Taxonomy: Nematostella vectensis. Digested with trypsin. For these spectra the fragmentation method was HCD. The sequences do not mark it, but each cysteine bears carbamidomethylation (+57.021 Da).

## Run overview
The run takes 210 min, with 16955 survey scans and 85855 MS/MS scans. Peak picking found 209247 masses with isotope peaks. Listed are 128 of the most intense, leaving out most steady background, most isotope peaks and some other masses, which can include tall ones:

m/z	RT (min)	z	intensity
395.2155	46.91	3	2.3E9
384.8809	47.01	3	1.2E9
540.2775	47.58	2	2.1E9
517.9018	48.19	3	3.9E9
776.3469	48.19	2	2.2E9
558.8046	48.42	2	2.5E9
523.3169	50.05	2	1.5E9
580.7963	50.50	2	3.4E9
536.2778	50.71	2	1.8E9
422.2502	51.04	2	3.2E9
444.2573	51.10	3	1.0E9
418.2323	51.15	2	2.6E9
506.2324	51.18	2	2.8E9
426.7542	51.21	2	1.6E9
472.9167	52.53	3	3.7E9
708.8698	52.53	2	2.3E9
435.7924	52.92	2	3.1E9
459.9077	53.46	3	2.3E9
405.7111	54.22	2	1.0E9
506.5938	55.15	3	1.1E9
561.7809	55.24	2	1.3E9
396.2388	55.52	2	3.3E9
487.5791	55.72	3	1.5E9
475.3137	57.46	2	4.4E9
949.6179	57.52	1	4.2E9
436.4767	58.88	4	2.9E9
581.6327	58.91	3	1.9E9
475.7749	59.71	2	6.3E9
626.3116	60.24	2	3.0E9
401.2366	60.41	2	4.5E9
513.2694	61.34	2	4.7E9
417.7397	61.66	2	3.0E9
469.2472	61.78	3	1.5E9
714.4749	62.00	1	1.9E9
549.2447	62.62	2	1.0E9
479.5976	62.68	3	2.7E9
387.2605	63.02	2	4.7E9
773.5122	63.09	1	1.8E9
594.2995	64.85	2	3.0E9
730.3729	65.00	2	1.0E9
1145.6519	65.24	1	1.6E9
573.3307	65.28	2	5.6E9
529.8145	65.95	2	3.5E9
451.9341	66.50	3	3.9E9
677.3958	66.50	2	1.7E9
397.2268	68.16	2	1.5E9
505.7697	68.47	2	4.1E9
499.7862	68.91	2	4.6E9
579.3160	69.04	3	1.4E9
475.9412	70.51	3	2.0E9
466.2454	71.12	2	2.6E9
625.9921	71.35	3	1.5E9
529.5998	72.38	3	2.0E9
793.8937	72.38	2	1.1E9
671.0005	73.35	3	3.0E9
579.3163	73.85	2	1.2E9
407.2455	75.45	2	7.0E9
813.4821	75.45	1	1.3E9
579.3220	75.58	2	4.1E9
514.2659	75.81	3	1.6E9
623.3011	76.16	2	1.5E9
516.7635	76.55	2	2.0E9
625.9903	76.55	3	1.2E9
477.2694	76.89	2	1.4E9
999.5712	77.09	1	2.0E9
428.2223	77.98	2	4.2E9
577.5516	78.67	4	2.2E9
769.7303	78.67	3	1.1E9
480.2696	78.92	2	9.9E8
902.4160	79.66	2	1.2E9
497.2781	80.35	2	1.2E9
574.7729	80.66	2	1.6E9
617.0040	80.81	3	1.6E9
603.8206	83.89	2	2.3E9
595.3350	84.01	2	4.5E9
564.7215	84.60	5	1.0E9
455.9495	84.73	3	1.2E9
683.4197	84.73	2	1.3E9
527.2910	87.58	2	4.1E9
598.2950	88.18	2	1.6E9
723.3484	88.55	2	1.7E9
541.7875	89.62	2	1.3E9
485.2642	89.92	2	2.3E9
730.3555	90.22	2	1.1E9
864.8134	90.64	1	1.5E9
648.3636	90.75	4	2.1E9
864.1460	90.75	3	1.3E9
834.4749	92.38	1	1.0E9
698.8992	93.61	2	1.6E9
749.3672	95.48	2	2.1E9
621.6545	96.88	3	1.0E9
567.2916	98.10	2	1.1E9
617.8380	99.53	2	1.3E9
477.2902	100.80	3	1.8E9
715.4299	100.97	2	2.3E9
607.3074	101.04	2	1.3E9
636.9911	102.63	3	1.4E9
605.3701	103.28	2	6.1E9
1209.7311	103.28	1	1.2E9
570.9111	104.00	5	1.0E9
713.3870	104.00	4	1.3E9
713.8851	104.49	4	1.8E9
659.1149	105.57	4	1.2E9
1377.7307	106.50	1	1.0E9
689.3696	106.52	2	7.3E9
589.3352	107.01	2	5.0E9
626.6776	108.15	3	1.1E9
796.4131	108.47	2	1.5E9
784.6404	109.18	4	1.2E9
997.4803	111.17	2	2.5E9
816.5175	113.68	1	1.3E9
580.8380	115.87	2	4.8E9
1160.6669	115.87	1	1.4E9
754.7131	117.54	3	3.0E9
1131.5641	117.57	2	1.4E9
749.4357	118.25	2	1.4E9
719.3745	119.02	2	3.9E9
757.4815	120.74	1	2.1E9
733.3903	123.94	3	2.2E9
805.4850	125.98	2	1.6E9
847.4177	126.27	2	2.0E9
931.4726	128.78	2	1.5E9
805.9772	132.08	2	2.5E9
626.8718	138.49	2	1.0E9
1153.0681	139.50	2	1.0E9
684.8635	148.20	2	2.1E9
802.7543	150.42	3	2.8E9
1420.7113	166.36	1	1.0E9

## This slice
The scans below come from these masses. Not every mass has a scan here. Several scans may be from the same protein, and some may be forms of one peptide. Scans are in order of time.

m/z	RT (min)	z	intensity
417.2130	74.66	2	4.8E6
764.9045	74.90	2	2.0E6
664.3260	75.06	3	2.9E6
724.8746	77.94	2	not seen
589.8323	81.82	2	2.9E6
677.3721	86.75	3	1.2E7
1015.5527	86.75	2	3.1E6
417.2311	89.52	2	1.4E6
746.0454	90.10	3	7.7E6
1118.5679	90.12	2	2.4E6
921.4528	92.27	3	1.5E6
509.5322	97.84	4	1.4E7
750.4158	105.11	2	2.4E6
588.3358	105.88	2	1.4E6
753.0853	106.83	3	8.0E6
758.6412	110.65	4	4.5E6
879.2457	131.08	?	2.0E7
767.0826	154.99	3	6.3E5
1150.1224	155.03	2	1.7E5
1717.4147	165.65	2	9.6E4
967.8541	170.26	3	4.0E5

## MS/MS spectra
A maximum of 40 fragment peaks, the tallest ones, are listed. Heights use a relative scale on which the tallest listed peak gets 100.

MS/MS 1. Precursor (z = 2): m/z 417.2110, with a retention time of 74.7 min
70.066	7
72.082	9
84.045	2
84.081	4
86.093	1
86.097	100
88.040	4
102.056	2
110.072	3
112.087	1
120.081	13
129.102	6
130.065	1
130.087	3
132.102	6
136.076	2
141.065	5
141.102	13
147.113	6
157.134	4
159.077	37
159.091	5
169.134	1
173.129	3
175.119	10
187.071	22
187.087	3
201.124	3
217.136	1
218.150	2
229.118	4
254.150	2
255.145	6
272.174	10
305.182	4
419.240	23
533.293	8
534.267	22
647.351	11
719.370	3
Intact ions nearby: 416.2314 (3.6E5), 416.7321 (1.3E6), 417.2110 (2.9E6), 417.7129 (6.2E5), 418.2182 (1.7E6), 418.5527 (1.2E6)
Annotation: 175.119 = y1, 272.174 = y2, 419.240 = y3, 534.267 = y4, 647.351 = y5, 187.071 = b2, 255.145 = y2-NH3, 88.040 = a1, 159.077 = a2, 201.124 = int. LD-CO, 229.118 = int. LD, 70.066 = Imm-P, 86.097 = Imm-L/I, 112.087 = Imm-R-NH3, 120.081 = Imm-F
Peptide matches:
1. DALDFPR - 99%

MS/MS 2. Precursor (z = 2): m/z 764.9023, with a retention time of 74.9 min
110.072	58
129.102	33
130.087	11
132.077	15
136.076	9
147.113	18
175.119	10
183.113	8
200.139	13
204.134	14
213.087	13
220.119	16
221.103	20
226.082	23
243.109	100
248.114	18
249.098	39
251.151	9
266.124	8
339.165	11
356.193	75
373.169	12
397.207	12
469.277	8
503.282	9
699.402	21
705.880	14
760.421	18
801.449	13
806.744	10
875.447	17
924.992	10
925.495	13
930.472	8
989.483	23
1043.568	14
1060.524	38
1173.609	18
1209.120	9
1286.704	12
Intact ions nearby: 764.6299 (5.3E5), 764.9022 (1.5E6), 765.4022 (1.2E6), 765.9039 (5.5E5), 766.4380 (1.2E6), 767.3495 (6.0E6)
Annotation: 147.113 = y1, 503.282 = y4, 760.421 = y7, 875.447 = y8, 989.483 = y9, 1060.524 = y10, 1173.609 = y11, 1286.704 = y12, 243.109 = b2, 356.193 = b3, 469.277 = b4, 129.102 = y1-H2O, 130.087 = y1-NH3, 226.082 = b2-NH3, 339.165 = b3-NH3, 373.169 = int. N(deam)GSI
Peptide matches:
1. NQLIANN(deam)GSIQDIK - 98%

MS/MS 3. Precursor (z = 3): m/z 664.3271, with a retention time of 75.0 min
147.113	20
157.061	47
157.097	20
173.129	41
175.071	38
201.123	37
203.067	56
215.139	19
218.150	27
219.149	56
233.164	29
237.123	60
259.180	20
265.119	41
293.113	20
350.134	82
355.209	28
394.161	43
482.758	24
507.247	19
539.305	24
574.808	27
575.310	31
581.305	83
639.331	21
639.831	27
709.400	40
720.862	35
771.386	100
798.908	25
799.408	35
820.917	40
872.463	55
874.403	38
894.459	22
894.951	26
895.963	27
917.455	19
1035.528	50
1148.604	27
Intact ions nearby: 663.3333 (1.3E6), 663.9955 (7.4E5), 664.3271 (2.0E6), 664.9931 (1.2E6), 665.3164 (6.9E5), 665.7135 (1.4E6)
Annotation: no assignments
Peptide matches: none found

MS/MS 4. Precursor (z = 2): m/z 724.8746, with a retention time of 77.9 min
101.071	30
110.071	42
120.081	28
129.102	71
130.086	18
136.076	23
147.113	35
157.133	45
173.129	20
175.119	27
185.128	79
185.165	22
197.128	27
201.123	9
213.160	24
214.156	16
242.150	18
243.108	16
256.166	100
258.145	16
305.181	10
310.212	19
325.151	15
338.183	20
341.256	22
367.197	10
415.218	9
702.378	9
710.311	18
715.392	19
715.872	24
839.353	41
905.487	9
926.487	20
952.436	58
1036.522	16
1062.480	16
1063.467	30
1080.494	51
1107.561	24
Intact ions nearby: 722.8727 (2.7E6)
Annotation: 147.113 = y1, 305.181 = y3, 905.487 = y9, 1036.522 = y10, 1107.561 = y11, 243.108 = b2, 129.102 = y1-H2O, 130.086 = y1-NH3, 325.151 = b3-NH3, 101.071 = a1, 715.872 = parent-H2O²⁺
Peptide matches:
1. QNVAMTGELSLTGK - 90%

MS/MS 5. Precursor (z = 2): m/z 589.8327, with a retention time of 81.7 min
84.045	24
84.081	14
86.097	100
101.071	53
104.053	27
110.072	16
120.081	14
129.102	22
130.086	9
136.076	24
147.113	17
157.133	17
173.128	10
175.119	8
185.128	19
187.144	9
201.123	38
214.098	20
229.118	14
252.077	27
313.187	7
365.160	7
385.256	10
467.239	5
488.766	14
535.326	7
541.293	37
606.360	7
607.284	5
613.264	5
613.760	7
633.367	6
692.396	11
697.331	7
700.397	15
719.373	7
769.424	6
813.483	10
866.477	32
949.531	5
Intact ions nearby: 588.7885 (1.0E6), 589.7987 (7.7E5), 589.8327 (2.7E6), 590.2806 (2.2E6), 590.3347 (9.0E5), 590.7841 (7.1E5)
Annotation: 147.113 = y1, 535.326 = y5, 606.360 = y6, 769.424 = y7, 866.477 = y8, 185.128 = b2, 313.187 = b3, 129.102 = y1-H2O, 130.086 = y1-NH3, 157.133 = a2, 607.284 = int. PYAGAF, 84.045 = Imm-Q-NH3, 84.081 = Imm-K-NH3, 86.097 = Imm-L/I, 101.071 = Imm-Q, 120.081 = Imm-F, 136.076 = Imm-Y
Peptide matches:
1. LAQPYAGAFLK - 99%

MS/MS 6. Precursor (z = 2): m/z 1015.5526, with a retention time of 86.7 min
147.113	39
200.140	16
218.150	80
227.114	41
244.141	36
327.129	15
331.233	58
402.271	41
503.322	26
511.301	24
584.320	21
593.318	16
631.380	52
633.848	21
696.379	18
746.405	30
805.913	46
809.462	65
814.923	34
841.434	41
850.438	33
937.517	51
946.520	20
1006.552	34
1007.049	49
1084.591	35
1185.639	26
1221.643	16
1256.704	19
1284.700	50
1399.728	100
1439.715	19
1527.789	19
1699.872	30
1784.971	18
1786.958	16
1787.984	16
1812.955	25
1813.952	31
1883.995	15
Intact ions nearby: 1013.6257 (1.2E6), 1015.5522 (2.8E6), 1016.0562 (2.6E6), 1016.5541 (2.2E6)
Annotation: 147.113 = y1, 218.150 = y2, 331.233 = y3, 402.271 = y4, 503.322 = y5, 631.380 = y6, 746.405 = y7, 946.520 = y9, 1221.643 = y11, 1786.958 = y17, 244.141 = b2, 511.301 = b5, 696.379 = b7, 809.462 = b8, 937.517 = b9, 1084.591 = b10, 1185.639 = b11, 593.318 = b11²⁺, 1284.700 = b12, 1399.728 = b13, 1527.789 = b14, 814.923 = b15²⁺, 1699.872 = b16, 850.438 = b16²⁺, 1812.955 = b17, 1883.995 = b18, 200.140 = y2-H2O, 227.114 = b2-NH3, 584.320 = b11-H2O²⁺, 633.848 = b12-H2O²⁺, 805.913 = b15-H2O²⁺, 841.434 = b16-H2O²⁺, 1256.704 = a12, 1784.971 = a17, 1006.552 = parent-H2O²⁺, 1007.049 = parent-NH3²⁺, 1813.952 = b17 iso1
Peptide matches:
1. SRPAVNAIQFTVDQTALAK - 99%

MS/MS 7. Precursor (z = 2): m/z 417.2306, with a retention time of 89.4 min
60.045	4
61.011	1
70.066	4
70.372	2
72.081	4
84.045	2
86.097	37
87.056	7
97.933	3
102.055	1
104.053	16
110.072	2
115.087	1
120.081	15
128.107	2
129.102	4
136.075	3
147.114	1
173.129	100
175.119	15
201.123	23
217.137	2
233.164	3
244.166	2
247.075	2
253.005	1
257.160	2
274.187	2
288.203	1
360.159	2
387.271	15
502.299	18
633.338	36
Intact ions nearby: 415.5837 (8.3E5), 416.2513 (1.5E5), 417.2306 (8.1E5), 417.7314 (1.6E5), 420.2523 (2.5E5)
Annotation: 175.119 = y1, 274.187 = y2, 387.271 = y3, 502.299 = y4, 633.338 = y5, 201.123 = b2, 257.160 = y2-NH3, 60.045 = a1, 173.129 = a2, 247.075 = int. MD, 360.159 = int. LMD, 72.081 = Imm-V, 86.097 = Imm-L/I, 104.053 = Imm-M
Peptide matches:
1. SLMDLVR - 99%

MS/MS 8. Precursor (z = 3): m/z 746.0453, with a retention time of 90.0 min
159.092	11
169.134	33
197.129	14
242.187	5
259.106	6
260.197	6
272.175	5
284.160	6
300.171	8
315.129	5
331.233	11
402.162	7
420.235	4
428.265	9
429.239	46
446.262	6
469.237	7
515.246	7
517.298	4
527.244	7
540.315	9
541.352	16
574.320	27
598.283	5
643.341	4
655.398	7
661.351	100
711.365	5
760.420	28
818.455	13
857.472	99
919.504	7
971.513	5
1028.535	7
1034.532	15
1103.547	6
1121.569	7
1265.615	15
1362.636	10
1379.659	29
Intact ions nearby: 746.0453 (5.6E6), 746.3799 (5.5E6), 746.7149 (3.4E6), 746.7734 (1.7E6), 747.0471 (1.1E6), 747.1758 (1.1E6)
Annotation: 260.197 = y2, 331.233 = y3, 446.262 = y4, 517.298 = y5, 574.320 = y6, 661.351 = y7, 760.420 = y8, 857.472 = y9, 429.239 = y9²⁺, 971.513 = y10, 1028.535 = y11, 242.187 = b2, 428.265 = b3, 541.352 = b4, 655.398 = b6, 818.455 = b7, 919.504 = b8, 1034.532 = b9, 1121.569 = b10, 1265.615 = b12, 1379.659 = b13, 643.341 = y7-H2O, 420.235 = y9-H2O²⁺, 1103.547 = b10-H2O, 1362.636 = b13-NH3, 169.134 = int. PV-CO, 197.129 = int. PV, 259.106 = int. SGN, 272.175 = int. LW-CO, 284.160 = int. PVS, 300.171 = int. LW, 315.129 = int. GADA, 527.244 = int. PVSGAD, 159.092 = Imm-W
Peptide matches:
1. KLWLGGYTDSSGNPVSGADALK - 99%

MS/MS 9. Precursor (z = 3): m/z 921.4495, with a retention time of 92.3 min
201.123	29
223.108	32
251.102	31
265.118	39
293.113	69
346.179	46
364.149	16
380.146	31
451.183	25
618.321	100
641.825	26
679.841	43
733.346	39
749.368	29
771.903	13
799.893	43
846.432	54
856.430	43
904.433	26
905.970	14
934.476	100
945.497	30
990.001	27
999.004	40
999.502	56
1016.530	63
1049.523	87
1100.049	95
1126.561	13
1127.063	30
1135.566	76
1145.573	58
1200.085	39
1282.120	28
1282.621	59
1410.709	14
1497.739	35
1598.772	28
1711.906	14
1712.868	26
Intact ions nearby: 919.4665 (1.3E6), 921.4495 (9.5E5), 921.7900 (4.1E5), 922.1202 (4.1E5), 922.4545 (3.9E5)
Annotation: 618.321 = y5, 733.346 = y6, 846.432 = y7, 945.497 = y8, 1016.530 = y9, 1145.573 = y10, 1282.621 = y11, 641.825 = y11²⁺, 1410.709 = y12, 1497.739 = y13, 749.368 = y13²⁺, 1598.772 = y14, 799.893 = y14²⁺, 856.430 = y15²⁺, 905.970 = y16²⁺, 934.476 = y17²⁺, 999.004 = y18²⁺, 1049.523 = y19²⁺, 1100.049 = y20²⁺, 1135.566 = y21²⁺, 1200.085 = y22²⁺, 201.123 = b2, 999.502 = y9-NH3, 990.001 = y18-H2O²⁺, 1126.561 = y21-H2O²⁺, 1127.063 = y21-NH3²⁺, 346.179 = b3-H2O, 223.108 = int. SY-CO, 251.102 = int. SY, 265.118 = int. YE-CO, 293.113 = int. YE, 364.149 = int. YEA, 380.146 = int. SYE, 451.183 = int. SYEA
Peptide matches:
1. LSYEATTEGVLTSQHEAVIDSQIDR - 90%

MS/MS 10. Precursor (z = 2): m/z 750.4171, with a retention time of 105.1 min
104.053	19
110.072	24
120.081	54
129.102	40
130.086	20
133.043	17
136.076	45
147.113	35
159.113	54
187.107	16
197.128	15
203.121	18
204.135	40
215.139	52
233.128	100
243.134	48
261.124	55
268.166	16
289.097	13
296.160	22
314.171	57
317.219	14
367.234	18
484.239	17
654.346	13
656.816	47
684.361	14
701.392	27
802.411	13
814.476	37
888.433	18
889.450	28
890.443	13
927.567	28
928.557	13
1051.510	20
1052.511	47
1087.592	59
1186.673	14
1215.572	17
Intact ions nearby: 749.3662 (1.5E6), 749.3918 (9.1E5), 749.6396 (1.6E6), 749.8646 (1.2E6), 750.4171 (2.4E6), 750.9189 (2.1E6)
Annotation: 147.113 = y1, 204.135 = y2, 317.219 = y3, 701.392 = y6, 814.476 = y7, 927.567 = y8, 1087.592 = y9, 1186.673 = y10, 243.134 = b2, 314.171 = b3, 129.102 = y1-H2O, 130.086 = y1-NH3, 187.107 = y2-NH3, 684.361 = y6-NH3, 296.160 = b3-H2O, 215.139 = a2, 133.043 = Imm-C(cam)
Peptide matches:
1. ELAVCLLQQQLGK - 99%

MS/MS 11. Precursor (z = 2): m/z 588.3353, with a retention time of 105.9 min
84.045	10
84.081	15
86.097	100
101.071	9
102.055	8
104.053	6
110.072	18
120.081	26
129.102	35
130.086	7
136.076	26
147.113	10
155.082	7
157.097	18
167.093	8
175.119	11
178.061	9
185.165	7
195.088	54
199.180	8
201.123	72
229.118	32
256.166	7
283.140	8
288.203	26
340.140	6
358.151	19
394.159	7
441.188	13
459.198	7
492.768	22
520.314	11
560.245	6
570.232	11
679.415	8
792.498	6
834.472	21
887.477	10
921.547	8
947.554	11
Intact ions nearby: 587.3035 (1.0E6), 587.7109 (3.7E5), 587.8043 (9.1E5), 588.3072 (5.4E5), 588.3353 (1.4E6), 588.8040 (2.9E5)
Annotation: 147.113 = y1, 520.314 = y4, 834.472 = y7, 947.554 = y8, 229.118 = b2, 129.102 = y1-H2O, 130.086 = y1-NH3, 201.123 = a2, 84.081 = Imm-K-NH3, 86.097 = Imm-L/I, 136.076 = Imm-Y
Peptide matches:
1. DIISLNPLYK - 90%

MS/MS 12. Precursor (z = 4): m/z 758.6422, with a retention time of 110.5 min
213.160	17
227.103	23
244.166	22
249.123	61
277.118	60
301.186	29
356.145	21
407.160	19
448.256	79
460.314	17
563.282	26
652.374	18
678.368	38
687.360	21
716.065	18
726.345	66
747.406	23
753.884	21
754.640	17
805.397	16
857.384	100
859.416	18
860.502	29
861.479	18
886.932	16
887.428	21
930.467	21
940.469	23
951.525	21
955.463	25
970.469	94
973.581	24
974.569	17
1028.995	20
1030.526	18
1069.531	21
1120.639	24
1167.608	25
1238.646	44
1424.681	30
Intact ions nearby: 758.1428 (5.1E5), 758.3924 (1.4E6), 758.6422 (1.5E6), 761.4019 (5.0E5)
Annotation: 244.166 = y2, 301.186 = y3, 448.256 = y4, 563.282 = y5, 726.345 = y6, 857.384 = y7, 970.469 = y8, 1069.531 = y9, 1424.681 = y12, 805.397 = y14²⁺, 886.932 = y15²⁺, 955.463 = y16²⁺, 1028.995 = y17²⁺, 747.406 = b6, 973.581 = b8, 1120.639 = b9, 687.360 = b17³⁺, 753.884 = parent-NH3⁴⁺, 213.160 = int. LV, 227.103 = int. PE, 356.145 = int. PEE, 887.428 = y15²⁺ iso1
Peptide matches:
1. KLVNEYLLFHYGKPEEVLMYDFGPK selected as M+2 - 99%

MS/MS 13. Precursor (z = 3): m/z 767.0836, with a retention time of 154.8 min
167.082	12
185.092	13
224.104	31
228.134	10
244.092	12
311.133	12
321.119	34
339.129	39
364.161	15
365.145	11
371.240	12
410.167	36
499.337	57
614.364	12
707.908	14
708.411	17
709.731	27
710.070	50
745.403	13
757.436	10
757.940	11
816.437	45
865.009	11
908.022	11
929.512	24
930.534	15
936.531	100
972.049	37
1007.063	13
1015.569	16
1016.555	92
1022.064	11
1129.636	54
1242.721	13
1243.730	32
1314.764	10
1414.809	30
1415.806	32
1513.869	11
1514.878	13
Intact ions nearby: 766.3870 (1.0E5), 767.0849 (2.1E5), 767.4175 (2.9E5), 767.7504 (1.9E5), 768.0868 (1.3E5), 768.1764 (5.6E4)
Annotation: 371.240 = y3, 499.337 = y4, 614.364 = y5, 745.403 = y6, 816.437 = y7, 929.512 = y8, 1016.555 = y9, 1129.636 = y10, 1242.721 = y11, 1414.809 = y13, 707.908 = y13²⁺, 1513.869 = y14, 757.436 = y14²⁺, 908.022 = y17²⁺, 936.531 = y18²⁺, 972.049 = y19²⁺, 1015.569 = y20²⁺, 709.731 = y21³⁺, 1007.063 = y20-NH3²⁺, 339.129 = b4-H2O, 410.167 = b5-H2O, 167.082 = int. PS-H2O, 185.092 = int. PS, 708.411 = y13²⁺ iso1, 710.070 = y21³⁺ iso1, 757.940 = y14²⁺ iso1, 1415.806 = y13 iso1, 1514.878 = y14 iso1
Peptide matches:
1. DGPSAGSTIVTALLSLAMDKPVR - 99%

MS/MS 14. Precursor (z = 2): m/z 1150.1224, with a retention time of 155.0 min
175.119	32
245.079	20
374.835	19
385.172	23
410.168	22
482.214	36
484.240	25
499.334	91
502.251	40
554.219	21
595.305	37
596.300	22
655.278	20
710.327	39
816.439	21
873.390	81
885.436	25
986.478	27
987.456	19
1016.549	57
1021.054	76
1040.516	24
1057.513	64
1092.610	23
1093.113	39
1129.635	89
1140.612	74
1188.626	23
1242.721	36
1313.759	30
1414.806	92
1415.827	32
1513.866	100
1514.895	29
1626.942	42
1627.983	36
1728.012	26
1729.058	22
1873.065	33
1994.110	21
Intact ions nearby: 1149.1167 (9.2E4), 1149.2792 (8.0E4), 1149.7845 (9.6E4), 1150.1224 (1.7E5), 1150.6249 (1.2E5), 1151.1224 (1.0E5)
The same neutral mass as scan 13, at another charge and at about the same time. The peaks in common include scan 13's y4, y7, y9, y10, y11, y13 and y14.
Annotation: 175.119 = y1, 499.334 = y4, 816.439 = y7, 1016.549 = y9, 1129.635 = y10, 1242.721 = y11, 1313.759 = y12, 1414.806 = y13, 1513.866 = y14, 1626.942 = y15, 1728.012 = y16, 1092.610 = y22²⁺, 885.436 = b10, 986.478 = b11, 1057.513 = b12, 410.168 = b5-H2O, 554.219 = b7-H2O, 1093.113 = y22²⁺ iso1
Peptide matches:
1. DGPSAGSTIVTALLSLAMDKPVR - 99%

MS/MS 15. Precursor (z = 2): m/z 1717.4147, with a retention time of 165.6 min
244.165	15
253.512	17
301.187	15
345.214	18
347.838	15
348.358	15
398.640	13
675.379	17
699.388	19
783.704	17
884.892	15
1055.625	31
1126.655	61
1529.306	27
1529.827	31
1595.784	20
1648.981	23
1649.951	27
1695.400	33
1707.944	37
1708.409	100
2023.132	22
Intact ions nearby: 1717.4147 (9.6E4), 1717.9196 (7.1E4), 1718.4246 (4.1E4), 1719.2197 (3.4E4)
Annotation: 244.165 = y2, 345.214 = y3, 1529.306 = y27²⁺, 1055.625 = b9, 1126.655 = b10, 1648.981 = b16, 2023.132 = b19, 1707.944 = parent-H2O²⁺, 1708.409 = parent-NH3²⁺
Peptide matches:
1. FLDRLPTLVAPGGIVVLTCPFTWLEEYTPK selected as M+1 - 60%

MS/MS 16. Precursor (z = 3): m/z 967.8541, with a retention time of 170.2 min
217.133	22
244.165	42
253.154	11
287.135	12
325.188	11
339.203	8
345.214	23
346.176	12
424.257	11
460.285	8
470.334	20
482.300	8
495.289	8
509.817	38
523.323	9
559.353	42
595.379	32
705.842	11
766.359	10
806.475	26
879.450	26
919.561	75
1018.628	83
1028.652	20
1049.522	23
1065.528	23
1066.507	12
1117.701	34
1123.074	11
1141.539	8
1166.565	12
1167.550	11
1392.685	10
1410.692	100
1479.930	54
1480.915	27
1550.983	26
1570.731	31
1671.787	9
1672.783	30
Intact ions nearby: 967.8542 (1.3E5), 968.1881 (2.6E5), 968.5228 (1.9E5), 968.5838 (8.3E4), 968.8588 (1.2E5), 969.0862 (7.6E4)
Annotation: 244.165 = y2, 345.214 = y3, 766.359 = y6, 879.450 = y7, 1065.528 = y8, 1166.565 = y9, 1410.692 = y11, 705.842 = y11²⁺, 1570.731 = y12, 1671.787 = y13, 595.379 = b6, 806.475 = b9, 919.561 = b10, 1018.628 = b11, 1117.701 = b12, 1392.685 = y11-H2O, 325.188 = int. VAPG, 346.176 = int. PFT, 424.257 = int. PGGIV, 482.300 = int. PTLVA, 523.323 = int. PGGIVV
Peptide matches:
1. LPTLVAPGGIVVLTCPFTWLEEYTPK - 99%

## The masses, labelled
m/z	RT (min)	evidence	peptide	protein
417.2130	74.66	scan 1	DALDFPR	Methyltransferase type 11 domain-containing protein (A7RJ18)
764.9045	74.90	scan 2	NQLIANN(deam)GSIQDIK	Ribonucleoside-diphosphate reductase (A7RFW8)
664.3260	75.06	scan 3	no label	-
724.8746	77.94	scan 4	QNVAMTGELSLTGK	endopeptidase La (A7SXE9)
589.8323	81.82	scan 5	LAQPYAGAFLK	endopeptidase La (A7SXE9)
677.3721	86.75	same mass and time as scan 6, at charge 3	SRPAVNAIQFTVDQTALAK	Ribonucleoside-diphosphate reductase (A7RFW8)
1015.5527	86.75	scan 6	SRPAVNAIQFTVDQTALAK	Ribonucleoside-diphosphate reductase (A7RFW8)
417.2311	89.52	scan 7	SLMDLVR	endopeptidase La (A7SXE9)
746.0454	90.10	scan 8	KLWLGGYTDSSGNPVSGADALK	Methyltransferase type 11 domain-containing protein (A7RJ18)
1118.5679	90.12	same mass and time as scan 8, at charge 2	KLWLGGYTDSSGNPVSGADALK	Methyltransferase type 11 domain-containing protein (A7RJ18)
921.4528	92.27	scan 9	LSYEATTEGVLTSQHEAVIDSQIDR	Methyltransferase type 11 domain-containing protein (A7RJ18)
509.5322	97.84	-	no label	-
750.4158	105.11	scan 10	ELAVCLLQQQLGK	endopeptidase La (A7SXE9)
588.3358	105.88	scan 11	DIISLNPLYK	endopeptidase La (A7SXE9)
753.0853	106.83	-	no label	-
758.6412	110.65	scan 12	KLVNEYLLFHYGKPEEVLMYDFGPK selected as M+2	Methyltransferase type 11 domain-containing protein (A7RJ18)
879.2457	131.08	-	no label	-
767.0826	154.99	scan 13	DGPSAGSTIVTALLSLAMDKPVR	endopeptidase La (A7SXE9)
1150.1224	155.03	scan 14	DGPSAGSTIVTALLSLAMDKPVR	endopeptidase La (A7SXE9)
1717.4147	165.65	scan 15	FLDRLPTLVAPGGIVVLTCPFTWLEEYTPK selected as M+1 (uncertain)	Methyltransferase type 11 domain-containing protein (A7RJ18), if the peptide is right
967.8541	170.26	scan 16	LPTLVAPGGIVVLTCPFTWLEEYTPK	Methyltransferase type 11 domain-containing protein (A7RJ18)

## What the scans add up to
- Scans 1, 8, 9, 12 and 16: 5 peptides of Methyltransferase type 11 domain-containing protein (NEMVEDRAFT_v1g178601, A7RJ18). These scans cover residues 39-70, 131-155 and 197-244 of its 290 residues. Scan 15 may belong here too.
- Scans 2 and 6: 2 peptides of Ribonucleoside-diphosphate reductase (NEMVEDRAFT_v1g158066, A7RFW8). These scans cover residues 670-683 and 754-772 of its 810 residues.
- Scans 4, 5, 7, 10, 11, 13 and 14: 6 peptides of endopeptidase La (NEMVEDRAFT_v1g136650, A7SXE9). These scans cover residues 34-40, 45-55, 185-194, 252-264 and 728-764 of its 825 residues.